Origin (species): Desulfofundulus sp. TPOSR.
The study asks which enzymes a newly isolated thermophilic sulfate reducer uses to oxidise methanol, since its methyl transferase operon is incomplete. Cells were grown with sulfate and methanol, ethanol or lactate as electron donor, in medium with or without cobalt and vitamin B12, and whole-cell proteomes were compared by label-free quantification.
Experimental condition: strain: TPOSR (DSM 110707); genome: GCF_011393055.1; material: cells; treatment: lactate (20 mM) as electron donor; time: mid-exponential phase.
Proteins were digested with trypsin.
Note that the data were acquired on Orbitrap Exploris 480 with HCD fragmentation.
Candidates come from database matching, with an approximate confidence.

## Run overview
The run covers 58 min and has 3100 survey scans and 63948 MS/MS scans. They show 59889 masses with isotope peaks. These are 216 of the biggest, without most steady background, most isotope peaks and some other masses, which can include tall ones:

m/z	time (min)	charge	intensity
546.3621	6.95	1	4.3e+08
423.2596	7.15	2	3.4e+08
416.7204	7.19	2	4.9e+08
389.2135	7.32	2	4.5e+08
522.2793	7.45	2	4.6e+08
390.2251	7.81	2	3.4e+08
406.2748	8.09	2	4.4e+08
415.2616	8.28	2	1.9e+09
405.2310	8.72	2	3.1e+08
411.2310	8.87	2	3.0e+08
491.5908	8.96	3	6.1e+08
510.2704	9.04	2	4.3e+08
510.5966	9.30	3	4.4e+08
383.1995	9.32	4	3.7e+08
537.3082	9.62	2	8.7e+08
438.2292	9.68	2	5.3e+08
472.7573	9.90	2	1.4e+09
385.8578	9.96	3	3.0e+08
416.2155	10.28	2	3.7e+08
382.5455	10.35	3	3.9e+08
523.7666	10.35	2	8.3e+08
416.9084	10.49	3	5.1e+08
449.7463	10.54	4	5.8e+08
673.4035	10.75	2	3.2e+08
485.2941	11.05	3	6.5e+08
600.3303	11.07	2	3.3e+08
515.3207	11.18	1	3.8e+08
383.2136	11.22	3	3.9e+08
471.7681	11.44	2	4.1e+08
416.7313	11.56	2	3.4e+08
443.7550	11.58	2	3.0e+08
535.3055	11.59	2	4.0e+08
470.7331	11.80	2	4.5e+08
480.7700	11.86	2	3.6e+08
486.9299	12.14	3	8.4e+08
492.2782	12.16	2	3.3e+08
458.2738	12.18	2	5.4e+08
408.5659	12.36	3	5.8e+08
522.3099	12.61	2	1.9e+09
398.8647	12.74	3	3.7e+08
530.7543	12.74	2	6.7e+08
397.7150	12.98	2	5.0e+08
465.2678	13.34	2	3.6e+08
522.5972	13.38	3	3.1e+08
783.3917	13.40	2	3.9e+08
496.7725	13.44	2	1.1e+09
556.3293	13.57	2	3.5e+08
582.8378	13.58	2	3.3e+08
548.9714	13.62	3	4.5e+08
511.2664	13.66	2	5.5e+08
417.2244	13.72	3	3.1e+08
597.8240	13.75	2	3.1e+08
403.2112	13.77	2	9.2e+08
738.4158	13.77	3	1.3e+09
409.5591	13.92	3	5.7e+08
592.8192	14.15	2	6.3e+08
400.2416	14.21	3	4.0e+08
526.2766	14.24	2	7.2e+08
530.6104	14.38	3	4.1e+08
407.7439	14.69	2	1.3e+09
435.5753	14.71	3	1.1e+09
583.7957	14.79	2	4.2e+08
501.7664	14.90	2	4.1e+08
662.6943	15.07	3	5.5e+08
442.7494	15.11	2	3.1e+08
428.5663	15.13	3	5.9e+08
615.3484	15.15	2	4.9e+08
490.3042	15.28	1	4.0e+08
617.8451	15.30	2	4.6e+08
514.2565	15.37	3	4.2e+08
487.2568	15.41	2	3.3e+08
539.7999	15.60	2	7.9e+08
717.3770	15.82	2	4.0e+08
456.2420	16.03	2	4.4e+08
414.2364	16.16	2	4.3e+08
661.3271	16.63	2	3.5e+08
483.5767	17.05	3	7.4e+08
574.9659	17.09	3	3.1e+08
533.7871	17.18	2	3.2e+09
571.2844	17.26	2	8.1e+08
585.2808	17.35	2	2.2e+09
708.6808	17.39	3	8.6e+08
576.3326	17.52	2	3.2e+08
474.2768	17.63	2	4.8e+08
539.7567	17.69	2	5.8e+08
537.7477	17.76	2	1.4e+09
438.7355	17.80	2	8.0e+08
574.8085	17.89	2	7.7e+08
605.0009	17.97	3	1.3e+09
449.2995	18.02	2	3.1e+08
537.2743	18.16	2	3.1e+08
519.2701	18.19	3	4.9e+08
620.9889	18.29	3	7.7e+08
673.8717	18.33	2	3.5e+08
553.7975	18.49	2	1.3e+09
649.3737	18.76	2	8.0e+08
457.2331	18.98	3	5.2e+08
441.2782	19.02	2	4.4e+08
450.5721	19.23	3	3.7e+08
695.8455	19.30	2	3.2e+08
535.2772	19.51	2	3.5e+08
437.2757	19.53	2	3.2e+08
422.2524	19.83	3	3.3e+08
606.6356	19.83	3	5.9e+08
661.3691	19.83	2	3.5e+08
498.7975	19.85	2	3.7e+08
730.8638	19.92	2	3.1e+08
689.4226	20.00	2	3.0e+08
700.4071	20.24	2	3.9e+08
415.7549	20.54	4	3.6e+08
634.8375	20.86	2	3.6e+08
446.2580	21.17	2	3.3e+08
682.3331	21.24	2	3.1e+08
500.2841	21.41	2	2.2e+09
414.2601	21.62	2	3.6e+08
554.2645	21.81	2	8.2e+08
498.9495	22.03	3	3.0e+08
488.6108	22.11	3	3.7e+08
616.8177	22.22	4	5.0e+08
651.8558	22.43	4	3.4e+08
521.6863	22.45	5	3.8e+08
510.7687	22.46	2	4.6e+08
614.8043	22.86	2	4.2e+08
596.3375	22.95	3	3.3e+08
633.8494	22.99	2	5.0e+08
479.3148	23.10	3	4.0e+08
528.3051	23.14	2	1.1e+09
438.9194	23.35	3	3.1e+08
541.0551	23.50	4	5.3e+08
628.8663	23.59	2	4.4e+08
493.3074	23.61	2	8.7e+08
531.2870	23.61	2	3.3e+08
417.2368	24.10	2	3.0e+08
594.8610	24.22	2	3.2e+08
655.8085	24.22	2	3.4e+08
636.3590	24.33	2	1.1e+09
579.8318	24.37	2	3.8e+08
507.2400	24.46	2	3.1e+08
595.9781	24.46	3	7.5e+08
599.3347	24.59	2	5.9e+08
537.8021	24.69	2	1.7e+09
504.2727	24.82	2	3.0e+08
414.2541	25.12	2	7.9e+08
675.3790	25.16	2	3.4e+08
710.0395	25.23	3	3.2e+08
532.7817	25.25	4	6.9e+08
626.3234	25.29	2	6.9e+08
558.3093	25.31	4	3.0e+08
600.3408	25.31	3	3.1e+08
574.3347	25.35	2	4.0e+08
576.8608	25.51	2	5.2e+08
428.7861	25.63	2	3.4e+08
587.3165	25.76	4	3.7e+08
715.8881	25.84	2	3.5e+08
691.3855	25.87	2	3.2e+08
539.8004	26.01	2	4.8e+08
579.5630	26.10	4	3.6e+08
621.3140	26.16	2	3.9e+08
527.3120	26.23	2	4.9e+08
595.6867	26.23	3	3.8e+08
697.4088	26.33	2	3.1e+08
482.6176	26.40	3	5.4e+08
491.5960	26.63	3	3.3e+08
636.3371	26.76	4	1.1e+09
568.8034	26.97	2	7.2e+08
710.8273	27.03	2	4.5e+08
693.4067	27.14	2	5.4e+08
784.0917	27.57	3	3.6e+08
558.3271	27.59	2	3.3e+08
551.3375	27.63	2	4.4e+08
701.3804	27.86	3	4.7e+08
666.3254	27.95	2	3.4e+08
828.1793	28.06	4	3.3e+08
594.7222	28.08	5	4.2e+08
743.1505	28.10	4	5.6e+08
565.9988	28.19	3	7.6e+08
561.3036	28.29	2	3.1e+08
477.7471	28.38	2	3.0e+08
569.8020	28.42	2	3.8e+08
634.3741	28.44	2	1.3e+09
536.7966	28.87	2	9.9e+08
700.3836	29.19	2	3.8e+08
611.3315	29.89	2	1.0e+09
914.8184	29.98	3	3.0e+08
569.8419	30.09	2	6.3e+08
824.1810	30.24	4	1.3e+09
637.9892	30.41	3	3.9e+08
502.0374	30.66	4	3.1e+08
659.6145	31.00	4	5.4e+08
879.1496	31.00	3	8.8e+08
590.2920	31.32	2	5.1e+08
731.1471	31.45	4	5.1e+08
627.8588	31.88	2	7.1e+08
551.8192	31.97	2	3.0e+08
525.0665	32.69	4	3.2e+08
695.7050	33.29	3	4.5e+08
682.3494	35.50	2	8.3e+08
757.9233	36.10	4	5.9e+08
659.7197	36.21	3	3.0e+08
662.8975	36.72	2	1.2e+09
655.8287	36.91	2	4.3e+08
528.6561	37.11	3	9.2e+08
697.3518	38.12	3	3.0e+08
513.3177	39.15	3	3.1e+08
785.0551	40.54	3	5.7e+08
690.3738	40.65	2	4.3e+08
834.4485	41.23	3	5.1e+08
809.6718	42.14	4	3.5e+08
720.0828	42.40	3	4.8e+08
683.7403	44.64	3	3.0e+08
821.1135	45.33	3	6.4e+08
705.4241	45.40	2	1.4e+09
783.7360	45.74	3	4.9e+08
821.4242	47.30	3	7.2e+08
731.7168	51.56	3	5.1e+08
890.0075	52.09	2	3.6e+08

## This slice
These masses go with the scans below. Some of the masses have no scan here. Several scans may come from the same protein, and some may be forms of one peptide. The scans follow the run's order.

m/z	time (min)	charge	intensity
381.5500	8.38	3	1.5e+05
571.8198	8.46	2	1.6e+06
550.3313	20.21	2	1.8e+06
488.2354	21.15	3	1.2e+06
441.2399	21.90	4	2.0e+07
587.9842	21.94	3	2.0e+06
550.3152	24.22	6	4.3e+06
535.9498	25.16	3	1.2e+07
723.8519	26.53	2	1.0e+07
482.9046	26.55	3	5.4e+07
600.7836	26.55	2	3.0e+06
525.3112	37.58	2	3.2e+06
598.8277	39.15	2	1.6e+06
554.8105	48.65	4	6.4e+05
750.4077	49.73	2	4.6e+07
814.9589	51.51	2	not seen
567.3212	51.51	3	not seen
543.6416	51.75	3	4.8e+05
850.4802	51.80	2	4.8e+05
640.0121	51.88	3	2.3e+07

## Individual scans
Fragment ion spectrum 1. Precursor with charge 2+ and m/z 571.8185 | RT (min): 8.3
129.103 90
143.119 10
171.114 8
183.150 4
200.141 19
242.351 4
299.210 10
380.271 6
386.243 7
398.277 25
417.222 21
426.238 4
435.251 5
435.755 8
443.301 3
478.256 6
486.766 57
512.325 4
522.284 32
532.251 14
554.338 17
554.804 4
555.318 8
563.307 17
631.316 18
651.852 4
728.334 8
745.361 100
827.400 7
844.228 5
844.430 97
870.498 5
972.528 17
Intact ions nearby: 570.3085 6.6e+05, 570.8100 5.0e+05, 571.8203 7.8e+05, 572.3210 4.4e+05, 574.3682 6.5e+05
Assignment: VAKVNVDQNR
Probability: 0.99
Other contenders: none found
Source protein: Thioredoxin (SAMN02745219_02270, A0A1M6ICE5, Desulfofundulus thermosubterraneus)
Ion assignments: 745.361 [y6]; 844.430 [y7]; 486.766 [y8^2]; 522.284 [y9^2]; 398.277 [b4]; 417.222 [y3]; 200.141 [internal AK]; 631.316 [y5]; 563.307 [parent-NH3^2]; 972.528 [y8]; 532.251 [y4]; 143.119 [a2]; 299.210 [b3]; 728.334 [y6-NH3]; 171.114 [b2]; 827.400 [y7-NH3]; 478.256 [y8-NH3^2]; 380.271 [b4-H2O]; 512.325 [b5]

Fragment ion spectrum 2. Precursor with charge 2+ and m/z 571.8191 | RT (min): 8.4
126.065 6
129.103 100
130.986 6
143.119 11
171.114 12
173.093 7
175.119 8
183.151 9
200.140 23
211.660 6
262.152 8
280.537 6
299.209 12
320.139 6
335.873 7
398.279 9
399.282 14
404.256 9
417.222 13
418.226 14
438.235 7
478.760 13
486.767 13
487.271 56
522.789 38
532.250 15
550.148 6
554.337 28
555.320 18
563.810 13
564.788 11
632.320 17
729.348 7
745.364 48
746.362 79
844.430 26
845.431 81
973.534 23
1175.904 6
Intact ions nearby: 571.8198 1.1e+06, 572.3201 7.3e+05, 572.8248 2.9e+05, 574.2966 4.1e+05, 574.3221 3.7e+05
Same precursor as scan 1 and at about the same time. Recurring here: scan 1's b2, b3, b4, y3, y4, y6, y7 and y8^2.
Assignment: VAKVNVDQNR
Probability: 0.99
Other contenders: none found
Source protein: Thioredoxin (SAMN02745219_02270, A0A1M6ICE5, Desulfofundulus thermosubterraneus)
Ion assignments: 745.364 [y6]; 844.430 [y7]; 532.250 [y4]; 486.767 [y8^2]; 417.222 [y3]; 299.209 [b3]; 171.114 [b2]; 143.119 [a2]; 398.279 [b4]; 175.119 [y1]

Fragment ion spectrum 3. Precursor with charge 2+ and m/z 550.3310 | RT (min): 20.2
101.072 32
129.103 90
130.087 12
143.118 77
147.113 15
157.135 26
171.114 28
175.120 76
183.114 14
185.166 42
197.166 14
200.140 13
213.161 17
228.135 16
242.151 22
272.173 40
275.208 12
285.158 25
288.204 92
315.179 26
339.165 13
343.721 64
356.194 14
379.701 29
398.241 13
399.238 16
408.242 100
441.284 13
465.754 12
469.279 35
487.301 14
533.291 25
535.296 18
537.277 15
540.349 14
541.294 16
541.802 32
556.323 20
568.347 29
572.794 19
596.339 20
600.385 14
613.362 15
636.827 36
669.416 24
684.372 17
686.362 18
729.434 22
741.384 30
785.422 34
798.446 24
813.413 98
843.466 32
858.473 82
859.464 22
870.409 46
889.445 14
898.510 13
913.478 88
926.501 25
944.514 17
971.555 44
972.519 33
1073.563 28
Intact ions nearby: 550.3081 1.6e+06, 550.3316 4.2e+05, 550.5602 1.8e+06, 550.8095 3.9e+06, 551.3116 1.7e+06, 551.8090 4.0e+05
Assignment: no reliable match

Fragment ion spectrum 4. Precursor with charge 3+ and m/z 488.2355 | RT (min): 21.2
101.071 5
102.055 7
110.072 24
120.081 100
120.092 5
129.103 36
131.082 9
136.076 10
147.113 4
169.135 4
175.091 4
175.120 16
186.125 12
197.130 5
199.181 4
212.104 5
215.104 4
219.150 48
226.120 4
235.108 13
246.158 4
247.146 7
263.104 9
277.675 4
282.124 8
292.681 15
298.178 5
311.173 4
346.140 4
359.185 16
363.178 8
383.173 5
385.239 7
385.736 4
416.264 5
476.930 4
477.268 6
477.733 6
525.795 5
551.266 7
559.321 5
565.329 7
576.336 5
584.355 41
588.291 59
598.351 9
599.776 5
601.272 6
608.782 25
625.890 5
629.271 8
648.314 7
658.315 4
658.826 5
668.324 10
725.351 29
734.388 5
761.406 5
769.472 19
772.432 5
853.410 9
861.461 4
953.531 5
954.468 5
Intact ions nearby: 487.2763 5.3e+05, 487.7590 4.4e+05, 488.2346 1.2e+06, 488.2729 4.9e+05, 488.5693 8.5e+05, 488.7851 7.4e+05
Assignment: FVDFTQHPNW[Oxidation]R
Probability: 0.70
Other contenders: none found
Source protein: Phosphoribosylformylglycinamidine synthase subunit PurQ (purQ, A0A1M6J4J2, Desulfofundulus thermosubterraneus), if the peptide is right
Ion assignments: 120.081 [immonium F]; 588.291 [y4]; 219.150 [a2]; 725.351 [y5]; 608.782 [y9^2]; 110.072 [immonium H]; 175.120 [y1]; 359.185 [y2-H2O]; 235.108 [internal DF-CO]; 263.104 [internal DF]; 853.410 [y6]; 363.178 [y5^2]; 551.266 [y8^2]; 247.146 [b2]; 477.733 [y7^2]; 101.071 [immonium Q]; 212.104 [internal PN]; 599.776 [y9-H2O^2]; 215.104 [internal VD]; 658.315 [y10^2]

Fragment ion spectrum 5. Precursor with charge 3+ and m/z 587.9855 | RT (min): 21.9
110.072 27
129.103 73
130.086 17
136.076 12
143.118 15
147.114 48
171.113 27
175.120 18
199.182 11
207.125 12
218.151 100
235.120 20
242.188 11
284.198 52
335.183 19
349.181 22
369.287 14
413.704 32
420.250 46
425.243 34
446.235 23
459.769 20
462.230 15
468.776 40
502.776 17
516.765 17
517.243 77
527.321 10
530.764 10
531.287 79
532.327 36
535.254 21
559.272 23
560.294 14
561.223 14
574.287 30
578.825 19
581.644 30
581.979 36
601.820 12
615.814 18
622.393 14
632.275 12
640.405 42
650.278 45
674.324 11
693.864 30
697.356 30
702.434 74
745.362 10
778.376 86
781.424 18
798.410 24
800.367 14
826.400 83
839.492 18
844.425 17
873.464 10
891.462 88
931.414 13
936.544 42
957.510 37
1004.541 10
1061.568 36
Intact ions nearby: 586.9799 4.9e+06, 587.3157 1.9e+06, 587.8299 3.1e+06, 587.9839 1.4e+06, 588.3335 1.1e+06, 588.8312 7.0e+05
Assignment: RQQFHEPHGLPIFR
Probability: 0.99
Other contenders: none found
Source protein: Phosphoribosylformylglycinamidine synthase subunit PurQ (purQ, A0A1M6J4J2, Desulfofundulus thermosubterraneus)
Ion assignments: 826.400 [b6]; 702.434 [y6]; 420.250 [y7^2]; 936.544 [y8]; 468.776 [y8^2]; 532.327 [y4]; 581.979 [parent-H2O^3]; 413.704 [b6^2]; 697.356 [b5]; 110.072 [immonium H]; 798.410 [a6]; 559.272 [b9^2]; 349.181 [b5^2]; 175.120 [y1]; 615.814 [b10^2]; 839.492 [y7]; 462.230 [b7^2]; 560.294 [b4]; 530.764 [b8^2]

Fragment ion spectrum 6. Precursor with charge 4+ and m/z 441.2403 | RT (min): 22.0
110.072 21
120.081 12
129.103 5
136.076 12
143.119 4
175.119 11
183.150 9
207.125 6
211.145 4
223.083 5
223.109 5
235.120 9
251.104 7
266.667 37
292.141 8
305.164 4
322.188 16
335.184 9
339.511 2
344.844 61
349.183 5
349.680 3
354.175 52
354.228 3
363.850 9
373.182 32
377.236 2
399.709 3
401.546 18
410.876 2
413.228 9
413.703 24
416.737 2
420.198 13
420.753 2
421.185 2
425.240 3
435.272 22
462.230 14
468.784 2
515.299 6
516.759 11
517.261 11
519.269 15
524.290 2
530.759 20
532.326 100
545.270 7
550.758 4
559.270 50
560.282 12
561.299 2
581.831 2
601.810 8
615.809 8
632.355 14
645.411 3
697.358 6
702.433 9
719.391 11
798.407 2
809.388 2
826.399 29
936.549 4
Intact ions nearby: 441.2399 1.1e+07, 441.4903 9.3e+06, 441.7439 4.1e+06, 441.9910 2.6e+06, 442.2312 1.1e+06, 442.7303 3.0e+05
Same neutral mass as scan 5, at another charge and at about the same time. Recurring here: scan 5's b7^2, b8^2, b9^2, b10^2, y1, y4, y6 and y8.
Assignment: RQQFHEPHGLPIFR
Probability: 0.99
Other contenders: none found
Source protein: Phosphoribosylformylglycinamidine synthase subunit PurQ (purQ, A0A1M6J4J2, Desulfofundulus thermosubterraneus)
Ion assignments: 532.326 [y4]; 354.175 [b8^3]; 559.270 [b9^2]; 266.667 [y4^2]; 373.182 [b9^3]; 826.399 [b6]; 413.703 [b6^2]; 435.272 [y3]; 110.072 [immonium H]; 530.759 [b8^2]; 322.188 [y2]; 462.230 [b7^2]; 120.081 [immonium F]; 175.119 [y1]; 235.120 [internal PH]; 183.150 [internal LP-CO]; 413.228 [b3]; 702.433 [y6]; 292.141 [internal PHG]; 615.809 [b10^2]; 515.299 [y4-NH3]; 207.125 [internal PH-CO]; 697.358 [b5]; 349.183 [b5^2]; 550.758 [b9-NH3^2]; 211.145 [internal LP]; 936.549 [y8]; 305.164 [y2-NH3]; 645.411 [y5]; 798.407 [a6]; 421.185 [internal EPHG]; 524.290 [y9-H2O^2]; 410.876 [b10^3]

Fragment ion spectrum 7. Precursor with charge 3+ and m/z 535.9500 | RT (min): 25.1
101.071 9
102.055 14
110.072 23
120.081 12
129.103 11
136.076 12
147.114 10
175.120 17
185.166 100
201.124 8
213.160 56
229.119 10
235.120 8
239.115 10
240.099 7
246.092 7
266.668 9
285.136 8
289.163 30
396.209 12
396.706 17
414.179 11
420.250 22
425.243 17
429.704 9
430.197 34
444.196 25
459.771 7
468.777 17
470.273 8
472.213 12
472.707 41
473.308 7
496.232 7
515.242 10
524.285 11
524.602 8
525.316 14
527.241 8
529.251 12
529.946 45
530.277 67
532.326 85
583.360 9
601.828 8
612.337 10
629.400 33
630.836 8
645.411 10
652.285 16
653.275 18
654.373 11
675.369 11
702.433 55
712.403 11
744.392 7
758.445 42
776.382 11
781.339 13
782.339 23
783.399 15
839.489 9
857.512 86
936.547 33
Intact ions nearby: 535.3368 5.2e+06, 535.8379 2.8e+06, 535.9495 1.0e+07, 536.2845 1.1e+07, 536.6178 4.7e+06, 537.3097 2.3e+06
Compared with scan 6, this peptide measures about 156.10 Da lighter. Shared peaks include scan 6's y1, y4, y4^2, y5, y6 and y8.
Assignment: QQFHEPHGLPIFR
Probability: 0.99
Other contenders: none found
Source protein: Phosphoribosylformylglycinamidine synthase subunit PurQ (purQ, A0A1M6J4J2, Desulfofundulus thermosubterraneus)
Ion assignments: 532.326 [y4]; 530.277 [parent-NH3^3]; 702.433 [y6]; 529.946 [parent-H2O^3]; 472.707 [b8-NH3^2]; 936.547 [y8]; 444.196 [b7-NH3^2]; 110.072 [immonium H]; 420.250 [y7^2]; 653.275 [b5-NH3]; 175.120 [y1]; 468.777 [y8^2]; 652.285 [b5-H2O]; 102.055 [immonium E]; 472.213 [b8-H2O^2]; 529.251 [b9-NH3^2]; 120.081 [immonium F]; 414.179 [internal FHE]; 675.369 [y11^2]; 239.115 [b2-H2O]; 645.411 [y5]; 266.668 [y4^2]; 839.489 [y7]; 101.071 [a1]; 601.828 [y10^2]; 285.136 [internal FH]; 235.120 [internal PH]; 240.099 [b2-NH3]
Probably co-isolated: VIVEGVNIVK (2+), giving 147.114 [y1]; 213.160 [b2]; 473.308 [y4]; 629.400 [y6]; 758.445 [y7]; 857.512 [y8]

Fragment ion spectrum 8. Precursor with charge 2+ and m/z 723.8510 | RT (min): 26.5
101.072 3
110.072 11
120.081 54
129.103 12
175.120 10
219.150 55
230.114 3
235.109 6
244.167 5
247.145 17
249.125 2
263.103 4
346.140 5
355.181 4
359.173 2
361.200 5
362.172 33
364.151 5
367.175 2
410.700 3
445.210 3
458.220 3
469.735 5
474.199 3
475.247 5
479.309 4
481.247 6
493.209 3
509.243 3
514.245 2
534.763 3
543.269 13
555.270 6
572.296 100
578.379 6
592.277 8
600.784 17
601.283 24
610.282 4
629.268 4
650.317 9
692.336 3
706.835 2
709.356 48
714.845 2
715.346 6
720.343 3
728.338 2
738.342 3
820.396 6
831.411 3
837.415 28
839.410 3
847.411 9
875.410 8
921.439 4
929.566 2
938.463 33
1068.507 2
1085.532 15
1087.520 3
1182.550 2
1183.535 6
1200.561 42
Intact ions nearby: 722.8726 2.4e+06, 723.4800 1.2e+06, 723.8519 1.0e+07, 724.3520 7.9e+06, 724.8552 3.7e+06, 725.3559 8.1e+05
Assignment: FVDFTQHPNWR
Probability: 0.99
Other contenders: none found
Source protein: Phosphoribosylformylglycinamidine synthase subunit PurQ (purQ, A0A1M6J4J2, Desulfofundulus thermosubterraneus)
Ion assignments: 572.296 [y4]; 219.150 [a2]; 120.081 [immonium F]; 709.356 [y5]; 1200.561 [y9]; 362.172 [b3]; 938.463 [y7]; 837.415 [y6]; 601.283 [y9^2 13C]; 247.145 [b2]; 600.784 [y9^2]; 1085.532 [y8]; 543.269 [y8^2]; 110.072 [immonium H]; 175.120 [y1]; 847.411 [a7]; 650.317 [y10^2]; 875.410 [b7]; 592.277 [b5-H2O]; 715.346 [parent-NH3^2]; 1183.535 [y9-NH3]; 235.109 [internal DF-CO]; 820.396 [y6-NH3]; 555.270 [y4-NH3]; 481.247 [a4]; 469.735 [y7^2]; 346.140 [internal DFT-H2O]; 361.200 [y2]; 364.151 [internal DFT]; 475.247 [y3]; 263.103 [internal DF]; 355.181 [y5^2]; 921.439 [y7-NH3]; 509.243 [b4]; 230.114 [internal TQ]; 692.336 [y5-NH3]; 101.072 [immonium Q]; 738.342 [b6]; 458.220 [y3-NH3]; 410.700 [y6-NH3^2]; 720.343 [b6-H2O]; 1182.550 [y9-H2O]; 714.845 [parent-H2O^2]; 249.125 [internal FT]; 367.175 [internal TQH]; 514.245 [internal FTQH]

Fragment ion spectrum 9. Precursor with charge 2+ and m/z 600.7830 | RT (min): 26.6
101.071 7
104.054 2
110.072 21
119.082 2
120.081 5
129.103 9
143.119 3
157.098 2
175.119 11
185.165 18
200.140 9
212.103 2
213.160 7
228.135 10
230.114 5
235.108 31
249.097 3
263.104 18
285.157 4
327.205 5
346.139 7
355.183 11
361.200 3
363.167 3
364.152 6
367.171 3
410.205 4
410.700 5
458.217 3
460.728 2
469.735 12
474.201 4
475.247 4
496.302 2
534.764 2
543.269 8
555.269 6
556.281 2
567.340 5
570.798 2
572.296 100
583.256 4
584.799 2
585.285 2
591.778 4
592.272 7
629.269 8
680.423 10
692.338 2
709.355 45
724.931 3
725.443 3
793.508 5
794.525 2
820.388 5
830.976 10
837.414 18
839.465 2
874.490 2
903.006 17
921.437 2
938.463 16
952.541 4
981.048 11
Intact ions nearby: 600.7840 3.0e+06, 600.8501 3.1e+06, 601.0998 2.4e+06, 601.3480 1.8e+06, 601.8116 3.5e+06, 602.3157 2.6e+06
Relative to scan 8, the neutral mass is about 246.14 Da lighter. The two peak together, so the shorter may have broken off the longer in the ion source. Recurring here: scan 8's y3, y4, y5, y5^2, y6, y7, y7^2 and y8^2. Shifted by that mass: that scan's b4 to 263.104 (b2 here), b7 to 629.269 (b5 here).
Assignment: DFTQHPNWR
Probability: 0.99
Other contenders: none found
Source protein: Phosphoribosylformylglycinamidine synthase subunit PurQ (purQ, A0A1M6J4J2, Desulfofundulus thermosubterraneus)
Ion assignments: 572.296 [y4]; 709.355 [y5]; 235.108 [a2]; 110.072 [immonium H]; 837.414 [y6]; 263.104 [b2]; 938.463 [y7]; 469.735 [y7^2]; 355.183 [y5^2]; 175.119 [y1]; 543.269 [y8^2]; 629.269 [b5]; 101.071 [immonium Q]; 346.139 [b3-H2O]; 592.272 [parent-NH3^2]; 364.152 [b3]; 555.269 [y4-NH3]; 230.114 [internal TQ]; 410.700 [y6-NH3^2]; 820.388 [y6-NH3]; 120.081 [immonium F]; 474.201 [b4-H2O]; 475.247 [y3]; 591.778 [parent-H2O^2]; 361.200 [y2]; 367.171 [internal TQH]; 458.217 [y3-NH3]; 212.103 [internal PN]; 460.728 [y7-H2O^2]; 921.437 [y7-NH3]

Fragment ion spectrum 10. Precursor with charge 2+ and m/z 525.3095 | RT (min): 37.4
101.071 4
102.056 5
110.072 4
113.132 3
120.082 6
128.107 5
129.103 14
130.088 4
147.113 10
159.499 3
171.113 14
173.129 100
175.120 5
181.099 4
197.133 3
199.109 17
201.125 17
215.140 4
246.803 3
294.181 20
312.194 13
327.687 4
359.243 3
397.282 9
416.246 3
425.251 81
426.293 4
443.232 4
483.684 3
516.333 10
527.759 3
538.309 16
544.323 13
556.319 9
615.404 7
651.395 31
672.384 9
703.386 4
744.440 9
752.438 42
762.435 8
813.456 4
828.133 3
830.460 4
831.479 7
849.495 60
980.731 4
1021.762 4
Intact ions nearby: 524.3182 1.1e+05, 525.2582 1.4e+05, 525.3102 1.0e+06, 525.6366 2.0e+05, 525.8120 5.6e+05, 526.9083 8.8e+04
Assignment: SIPTLIMFK
Probability: 0.99
Other contenders: none found
Source protein: Thioredoxin (SAMN02745219_02270, A0A1M6ICE5, Desulfofundulus thermosubterraneus)
Ion assignments: 173.129 [a2]; 425.251 [y7^2]; 849.495 [y7]; 752.438 [y6]; 651.395 [y5]; 294.181 [y2]; 199.109 [internal PT]; 201.125 [b2]; 538.309 [y4]; 129.103 [y1-H2O]; 171.113 [internal PT-CO]; 312.194 [internal IPT]; 147.113 [y1]; 556.319 [internal PTLIM]; 831.479 [y7-H2O]; 120.082 [immonium F]; 215.140 [internal TL]; 181.099 [internal PT-H2O]; 703.386 [internal PTLIMF]; 130.088 [y1-NH3]; 416.246 [y7-H2O^2]

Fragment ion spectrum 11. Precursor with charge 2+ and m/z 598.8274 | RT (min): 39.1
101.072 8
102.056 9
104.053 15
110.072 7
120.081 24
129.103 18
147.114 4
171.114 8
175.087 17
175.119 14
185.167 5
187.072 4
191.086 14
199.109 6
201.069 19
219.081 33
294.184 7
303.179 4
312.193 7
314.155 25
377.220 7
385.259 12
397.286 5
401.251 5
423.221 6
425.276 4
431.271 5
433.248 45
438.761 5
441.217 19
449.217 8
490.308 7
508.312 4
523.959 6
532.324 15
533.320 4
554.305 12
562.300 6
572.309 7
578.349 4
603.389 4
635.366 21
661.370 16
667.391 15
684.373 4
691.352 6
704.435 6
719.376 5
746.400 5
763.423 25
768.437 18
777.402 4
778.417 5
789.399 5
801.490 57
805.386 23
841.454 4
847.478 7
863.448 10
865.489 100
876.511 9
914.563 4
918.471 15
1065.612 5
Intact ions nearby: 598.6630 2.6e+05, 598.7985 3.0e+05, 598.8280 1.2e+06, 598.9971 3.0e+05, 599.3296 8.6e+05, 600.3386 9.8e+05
Assignment: MSIPTLIM[Oxidation]FK
Probability: 0.99
Other contenders: none found
Source protein: Thioredoxin (SAMN02745219_02270, A0A1M6ICE5, Desulfofundulus thermosubterraneus)
Ion assignments: 865.489 [y7]; 801.490 [y7-CH4SO]; 433.248 [y7^2]; 219.081 [b2]; 314.155 [b3-H2O]; 120.081 [immonium F]; 201.069 [b2-H2O]; 441.217 [y3]; 768.437 [y6]; 129.103 [y1-H2O]; 104.053 [immonium M]; 667.391 [y5]; 191.086 [a2]; 554.305 [y4]; 171.114 [internal PT-CO]; 294.184 [y2]; 312.193 [internal IPT]; 490.308 [y4-CH4SO]; 377.220 [y3-CH4SO]; 847.478 [y7-H2O]; 199.109 [internal PT]; 704.435 [y6-CH4SO]; 1065.612 [y9]; 401.251 [y7-CH4SO^2]; 425.276 [internal IPTL]; 603.389 [y5-CH4SO]; 147.114 [y1]

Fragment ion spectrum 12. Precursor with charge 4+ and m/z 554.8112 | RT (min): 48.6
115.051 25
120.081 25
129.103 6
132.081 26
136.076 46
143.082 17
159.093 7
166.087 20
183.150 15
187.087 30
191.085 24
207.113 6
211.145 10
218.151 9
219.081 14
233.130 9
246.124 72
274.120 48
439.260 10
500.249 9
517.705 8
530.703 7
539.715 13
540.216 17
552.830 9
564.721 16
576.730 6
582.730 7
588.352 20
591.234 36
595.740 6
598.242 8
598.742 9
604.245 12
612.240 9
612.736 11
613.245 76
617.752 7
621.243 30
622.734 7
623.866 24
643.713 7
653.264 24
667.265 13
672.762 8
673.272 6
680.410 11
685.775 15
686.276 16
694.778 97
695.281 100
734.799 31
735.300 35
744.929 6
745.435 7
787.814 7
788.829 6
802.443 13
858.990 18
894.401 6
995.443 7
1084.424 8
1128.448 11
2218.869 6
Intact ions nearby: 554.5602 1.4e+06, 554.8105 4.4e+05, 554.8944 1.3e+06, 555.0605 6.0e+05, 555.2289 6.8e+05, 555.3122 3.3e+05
Assignment: SMAPIIDELAAEFAGRVKVAK
Probability: 0.90
Other contenders: none found
Source protein: Thioredoxin (SAMN02745219_02270, A0A1M6ICE5, Desulfofundulus thermosubterraneus)
Ion assignments: 120.081 [immonium F]; 623.866 [y12^2]; 191.085 [a2]; 588.352 [y11^2]; 858.990 [y16^2]; 219.081 [b2]; 802.443 [y15^2]; 680.410 [y13^2]; 500.249 [b5]; 552.830 [y10^2]; 218.151 [y2]; 745.435 [y14^2 13C]; 129.103 [y1-H2O]; 744.929 [y14^2]

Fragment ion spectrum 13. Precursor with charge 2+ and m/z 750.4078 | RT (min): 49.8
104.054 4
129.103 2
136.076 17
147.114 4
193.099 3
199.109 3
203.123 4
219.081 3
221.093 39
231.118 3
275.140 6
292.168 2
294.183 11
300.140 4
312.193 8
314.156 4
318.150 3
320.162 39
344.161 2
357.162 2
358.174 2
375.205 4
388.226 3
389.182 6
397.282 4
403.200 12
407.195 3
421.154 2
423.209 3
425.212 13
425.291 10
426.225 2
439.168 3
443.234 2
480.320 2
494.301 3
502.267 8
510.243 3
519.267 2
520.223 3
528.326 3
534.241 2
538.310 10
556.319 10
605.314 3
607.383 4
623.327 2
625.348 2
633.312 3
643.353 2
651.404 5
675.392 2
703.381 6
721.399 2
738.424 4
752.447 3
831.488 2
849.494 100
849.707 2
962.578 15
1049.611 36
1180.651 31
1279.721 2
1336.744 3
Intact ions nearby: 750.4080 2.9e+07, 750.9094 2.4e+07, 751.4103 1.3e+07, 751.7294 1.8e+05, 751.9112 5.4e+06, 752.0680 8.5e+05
Relative to scan 10, the neutral mass is about 450.20 Da heavier. The peaks in common include that scan's y1, y2, y4, y6 and y7.
Assignment: YGVMSIPTLIMFK
Probability: 0.98
Other contenders: none found
Source protein: Thioredoxin (SAMN02745219_02270, A0A1M6ICE5, Desulfofundulus thermosubterraneus)
Ion assignments: 849.494 [y7]; 221.093 [b2]; 320.162 [b3]; 1049.611 [y9]; 1180.651 [y10]; 136.076 [immonium Y]; 962.578 [y8]; 294.183 [y2]; 556.319 [internal PTLIM]; 538.310 [y4]; 312.193 [internal IPT]; 147.114 [y1]; 104.054 [immonium M]; 300.140 [internal VMS-H2O]; 203.123 [internal VM-CO]; 1336.744 [y12]; 193.099 [a2]; 520.223 [b5-H2O]; 318.150 [internal VMS]; 752.447 [y6]; 219.081 [internal MS]; 199.109 [internal PT]; 231.118 [internal VM]; 633.312 [b6-H2O]; 129.103 [y1-H2O]; 292.168 [a3]; 831.488 [y7-H2O]; 1279.721 [y11]

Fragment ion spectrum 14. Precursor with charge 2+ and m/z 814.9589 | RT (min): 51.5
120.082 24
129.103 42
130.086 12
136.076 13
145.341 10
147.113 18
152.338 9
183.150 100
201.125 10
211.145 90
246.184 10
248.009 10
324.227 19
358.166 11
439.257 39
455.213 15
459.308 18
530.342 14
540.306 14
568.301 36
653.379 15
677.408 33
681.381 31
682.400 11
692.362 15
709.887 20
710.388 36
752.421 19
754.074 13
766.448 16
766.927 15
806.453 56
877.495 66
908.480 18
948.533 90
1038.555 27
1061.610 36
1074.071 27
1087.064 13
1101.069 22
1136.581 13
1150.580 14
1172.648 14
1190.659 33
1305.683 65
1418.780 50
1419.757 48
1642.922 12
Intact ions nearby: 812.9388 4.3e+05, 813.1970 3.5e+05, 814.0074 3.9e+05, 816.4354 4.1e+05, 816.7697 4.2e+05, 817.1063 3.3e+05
Assignment: PIIDELAAEFAGRVK
Probability: 0.99
Other contenders: none found
Source protein: Thioredoxin (SAMN02745219_02270, A0A1M6ICE5, Desulfofundulus thermosubterraneus)
Ion assignments: 183.150 [a2]; 948.533 [y9]; 211.145 [b2]; 877.495 [y8]; 1305.683 [y12]; 806.453 [y7]; 1418.780 [y13]; 129.103 [y1-H2O]; 439.257 [b4]; 1061.610 [y10]; 568.301 [b5]; 677.408 [y6]; 1190.659 [y11]; 681.381 [b6]; 120.082 [immonium F]; 709.887 [y13^2]; 324.227 [b3]; 752.421 [b7]; 459.308 [y4]; 147.113 [y1]; 692.362 [b13^2]; 530.342 [y5]; 540.306 [a5]; 1172.648 [y11-H2O]; 130.086 [y1-NH3]; 246.184 [y2]

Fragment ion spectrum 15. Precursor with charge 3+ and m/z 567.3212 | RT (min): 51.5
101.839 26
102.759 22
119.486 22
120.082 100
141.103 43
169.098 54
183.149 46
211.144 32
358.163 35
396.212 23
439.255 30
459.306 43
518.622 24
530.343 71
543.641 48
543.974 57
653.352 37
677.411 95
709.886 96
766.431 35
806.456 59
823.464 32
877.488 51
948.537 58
Against scan 14, this peptide measures about 71.04 Da heavier. Recurring here: that scan's y4, y5, y6, y7, y8, y9 and y13^2. Moved by the same mass: scan 14's b7 to 823.464 (b8 here).
Assignment: APIIDELAAEFAGRVK
Probability: 0.99
Other contenders: none found
Source protein: Thioredoxin (SAMN02745219_02270, A0A1M6ICE5, Desulfofundulus thermosubterraneus)
Ion assignments: 120.082 [immonium F]; 709.886 [y13^2]; 677.411 [y6]; 530.343 [y5]; 806.456 [y7]; 948.537 [y9]; 543.974 [y15^3 13C]; 169.098 [b2]; 877.488 [y8]; 543.641 [y15^3]; 183.149 [internal PI-CO]; 459.306 [y4]; 141.103 [a2]; 653.352 [y12^2]; 766.431 [y14^2]; 358.163 [internal IDE]; 823.464 [b8]; 211.144 [internal PI]; 439.255 [y8^2]

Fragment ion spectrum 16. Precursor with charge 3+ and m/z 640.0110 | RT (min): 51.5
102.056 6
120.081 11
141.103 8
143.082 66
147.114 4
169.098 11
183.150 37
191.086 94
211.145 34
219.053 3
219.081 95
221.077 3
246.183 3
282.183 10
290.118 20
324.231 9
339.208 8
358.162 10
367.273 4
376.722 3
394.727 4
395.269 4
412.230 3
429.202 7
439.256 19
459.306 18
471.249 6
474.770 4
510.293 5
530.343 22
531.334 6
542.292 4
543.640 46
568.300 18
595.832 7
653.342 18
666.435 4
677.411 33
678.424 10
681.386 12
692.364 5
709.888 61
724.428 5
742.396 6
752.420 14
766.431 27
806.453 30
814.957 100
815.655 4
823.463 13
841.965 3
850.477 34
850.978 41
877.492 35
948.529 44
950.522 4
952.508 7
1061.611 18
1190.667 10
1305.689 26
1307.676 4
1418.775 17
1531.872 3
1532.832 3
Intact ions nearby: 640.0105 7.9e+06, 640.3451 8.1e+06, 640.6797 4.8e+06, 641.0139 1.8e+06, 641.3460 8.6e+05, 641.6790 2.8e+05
Relative to scan 15, the neutral mass is about 218.07 Da heavier. Shared peaks include that scan's y6, y7, y8, y9, y12^2, y13^2, y14^2 and y15^3.
Assignment: SMAPIIDELAAEFAGRVK
Probability: 0.99
Other contenders: none found
Source protein: Thioredoxin (SAMN02745219_02270, A0A1M6ICE5, Desulfofundulus thermosubterraneus)
Ion assignments: 814.957 [y15^2]; 219.081 [b2]; 191.086 [a2]; 143.082 [internal AA]; 709.888 [y13^2]; 543.640 [y15^3]; 948.529 [y9]; 850.978 [y16^2 13C]; 183.150 [internal PI-CO]; 877.492 [y8]; 850.477 [y16^2]; 211.145 [internal PI]; 677.411 [y6]; 806.453 [y7]; 766.431 [y14^2]; 1305.689 [y12]; 530.343 [y5]; 290.118 [b3]; 439.256 [internal PIID]; 1061.611 [y10]; 653.342 [y12^2]; 459.306 [y4]; 568.300 [internal PIIDE]; 1418.775 [y13]; 681.386 [internal PIIDEL]; 169.098 [internal AP]; 120.081 [immonium F]; 282.183 [internal API]; 1190.667 [y11]; 358.162 [internal IDE]; 324.231 [internal PII]; 141.103 [internal AP-CO]; 339.208 [y6^2]; 429.202 [internal DELA]; 595.832 [y11^2]; 471.249 [internal IIDE]; 102.056 [immonium E]; 474.770 [y9^2]; 395.269 [internal APII]; 147.114 [y1]; 394.727 [y7-H2O^2]; 841.965 [y16-NH3^2]; 246.183 [y2]

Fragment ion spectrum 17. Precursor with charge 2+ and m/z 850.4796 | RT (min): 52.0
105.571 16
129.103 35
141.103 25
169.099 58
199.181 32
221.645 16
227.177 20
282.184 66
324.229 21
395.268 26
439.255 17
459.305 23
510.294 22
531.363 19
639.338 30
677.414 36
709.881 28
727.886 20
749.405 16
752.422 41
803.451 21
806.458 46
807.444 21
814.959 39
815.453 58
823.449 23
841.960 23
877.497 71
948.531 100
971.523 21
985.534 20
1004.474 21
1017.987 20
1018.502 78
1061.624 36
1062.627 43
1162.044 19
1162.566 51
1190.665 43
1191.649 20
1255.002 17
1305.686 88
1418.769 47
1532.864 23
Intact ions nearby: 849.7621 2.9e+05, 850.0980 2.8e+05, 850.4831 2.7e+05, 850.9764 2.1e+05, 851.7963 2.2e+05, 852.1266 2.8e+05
The same neutral mass as scan 15, at another charge and at about the same time. Recurring here: scan 15's b8, y4, y6, y7, y8, y8^2, y9 and y13^2.
Assignment: APIIDELAAEFAGRVK
Probability: 0.99
Other contenders: none found
Source protein: Thioredoxin (SAMN02745219_02270, A0A1M6ICE5, Desulfofundulus thermosubterraneus)
Ion assignments: 948.531 [y9]; 1305.686 [y12]; 877.497 [y8]; 282.184 [b3]; 815.453 [y15^2 13C]; 169.099 [b2]; 1418.769 [y13]; 806.458 [y7]; 1190.665 [y11]; 1062.627 [y10 13C]; 752.422 [b7]; 814.959 [y15^2]; 1061.624 [y10]; 677.414 [y6]; 129.103 [y1-H2O]; 199.181 [internal II-CO]; 639.338 [b6]; 709.881 [y13^2]; 395.268 [b4]; 141.103 [a2]; 841.960 [parent-NH3^2]; 823.449 [b8]; 459.305 [y4]; 510.294 [b5]; 324.229 [internal PII]; 227.177 [internal II]; 727.886 [b14^2]; 439.255 [y8^2]

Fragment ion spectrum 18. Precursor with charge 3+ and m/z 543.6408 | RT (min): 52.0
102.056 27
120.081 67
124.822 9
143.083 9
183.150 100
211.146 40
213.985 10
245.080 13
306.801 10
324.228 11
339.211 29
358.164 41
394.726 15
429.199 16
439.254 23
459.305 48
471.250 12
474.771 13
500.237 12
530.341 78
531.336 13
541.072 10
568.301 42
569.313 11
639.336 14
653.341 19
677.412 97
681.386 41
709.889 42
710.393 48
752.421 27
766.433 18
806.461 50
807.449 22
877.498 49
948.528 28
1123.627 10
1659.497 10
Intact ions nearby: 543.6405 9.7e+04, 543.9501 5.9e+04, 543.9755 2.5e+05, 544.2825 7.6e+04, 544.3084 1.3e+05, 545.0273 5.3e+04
The same neutral mass as scan 14, in a different charge state. Shared peaks include scan 14's b7, y4, y5, y6, y7, y8, y9 and y13^2.
Assignment: PIIDELAAEFAGRVK
Probability: 0.99
Other contenders: none found
Source protein: Thioredoxin (SAMN02745219_02270, A0A1M6ICE5, Desulfofundulus thermosubterraneus)
Ion assignments: 183.150 [a2]; 677.412 [y6]; 530.341 [y5]; 120.081 [immonium F]; 806.461 [y7]; 877.498 [y8]; 459.305 [y4]; 710.393 [y13^2 13C]; 709.889 [y13^2]; 568.301 [b5]; 358.164 [internal IDE]; 681.386 [b6]; 211.146 [b2]; 339.211 [y6^2]; 948.528 [y9]; 752.421 [b7]; 102.056 [immonium E]; 439.254 [b4]; 653.341 [y12^2]; 766.433 [y14^2]; 429.199 [internal DELA]; 394.726 [y7-H2O^2]; 245.080 [internal DE]; 474.771 [y9^2]; 471.250 [internal IIDE]; 324.228 [b3]; 143.083 [internal AA]

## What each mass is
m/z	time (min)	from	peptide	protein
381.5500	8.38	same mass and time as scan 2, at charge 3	VAKVNVDQNR	Thioredoxin (A0A1M6ICE5)
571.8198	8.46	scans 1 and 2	VAKVNVDQNR	Thioredoxin (A0A1M6ICE5)
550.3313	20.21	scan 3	not assigned	-
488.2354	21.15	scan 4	FVDFTQHPNW[Oxidation]R (uncertain)	purQ, if the peptide is right
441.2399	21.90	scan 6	RQQFHEPHGLPIFR	purQ
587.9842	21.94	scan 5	RQQFHEPHGLPIFR	purQ
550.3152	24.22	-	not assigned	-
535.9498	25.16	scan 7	QQFHEPHGLPIFR	purQ
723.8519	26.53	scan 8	FVDFTQHPNWR	purQ
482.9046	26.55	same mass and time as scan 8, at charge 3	FVDFTQHPNWR	purQ
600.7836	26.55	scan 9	DFTQHPNWR	purQ
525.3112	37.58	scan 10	SIPTLIMFK	Thioredoxin (A0A1M6ICE5)
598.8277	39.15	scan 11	MSIPTLIM[Oxidation]FK	Thioredoxin (A0A1M6ICE5)
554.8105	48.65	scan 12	SMAPIIDELAAEFAGRVKVAK	Thioredoxin (A0A1M6ICE5)
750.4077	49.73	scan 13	YGVMSIPTLIMFK	Thioredoxin (A0A1M6ICE5)
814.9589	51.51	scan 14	PIIDELAAEFAGRVK	Thioredoxin (A0A1M6ICE5)
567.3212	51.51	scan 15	APIIDELAAEFAGRVK	Thioredoxin (A0A1M6ICE5)
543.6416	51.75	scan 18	PIIDELAAEFAGRVK	Thioredoxin (A0A1M6ICE5)
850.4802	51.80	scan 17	APIIDELAAEFAGRVK	Thioredoxin (A0A1M6ICE5)
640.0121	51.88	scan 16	SMAPIIDELAAEFAGRVK	Thioredoxin (A0A1M6ICE5)

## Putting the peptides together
- Scans 1, 2, 10, 11, 12, 13, 14, 15, 16, 17 and 18: 8 peptides of Thioredoxin (SAMN02745219_02270, A0A1M6ICE5, Desulfofundulus thermosubterraneus). These scans cover residues 35-62 and 68-80 of its 105 residues.
- Scans 5, 6, 7, 8 and 9: 4 peptides of Phosphoribosylformylglycinamidine synthase subunit PurQ (purQ, A0A1M6J4J2, Desulfofundulus thermosubterraneus). These scans cover residues 226-250 of its 259 residues. Scan 4 may belong here too.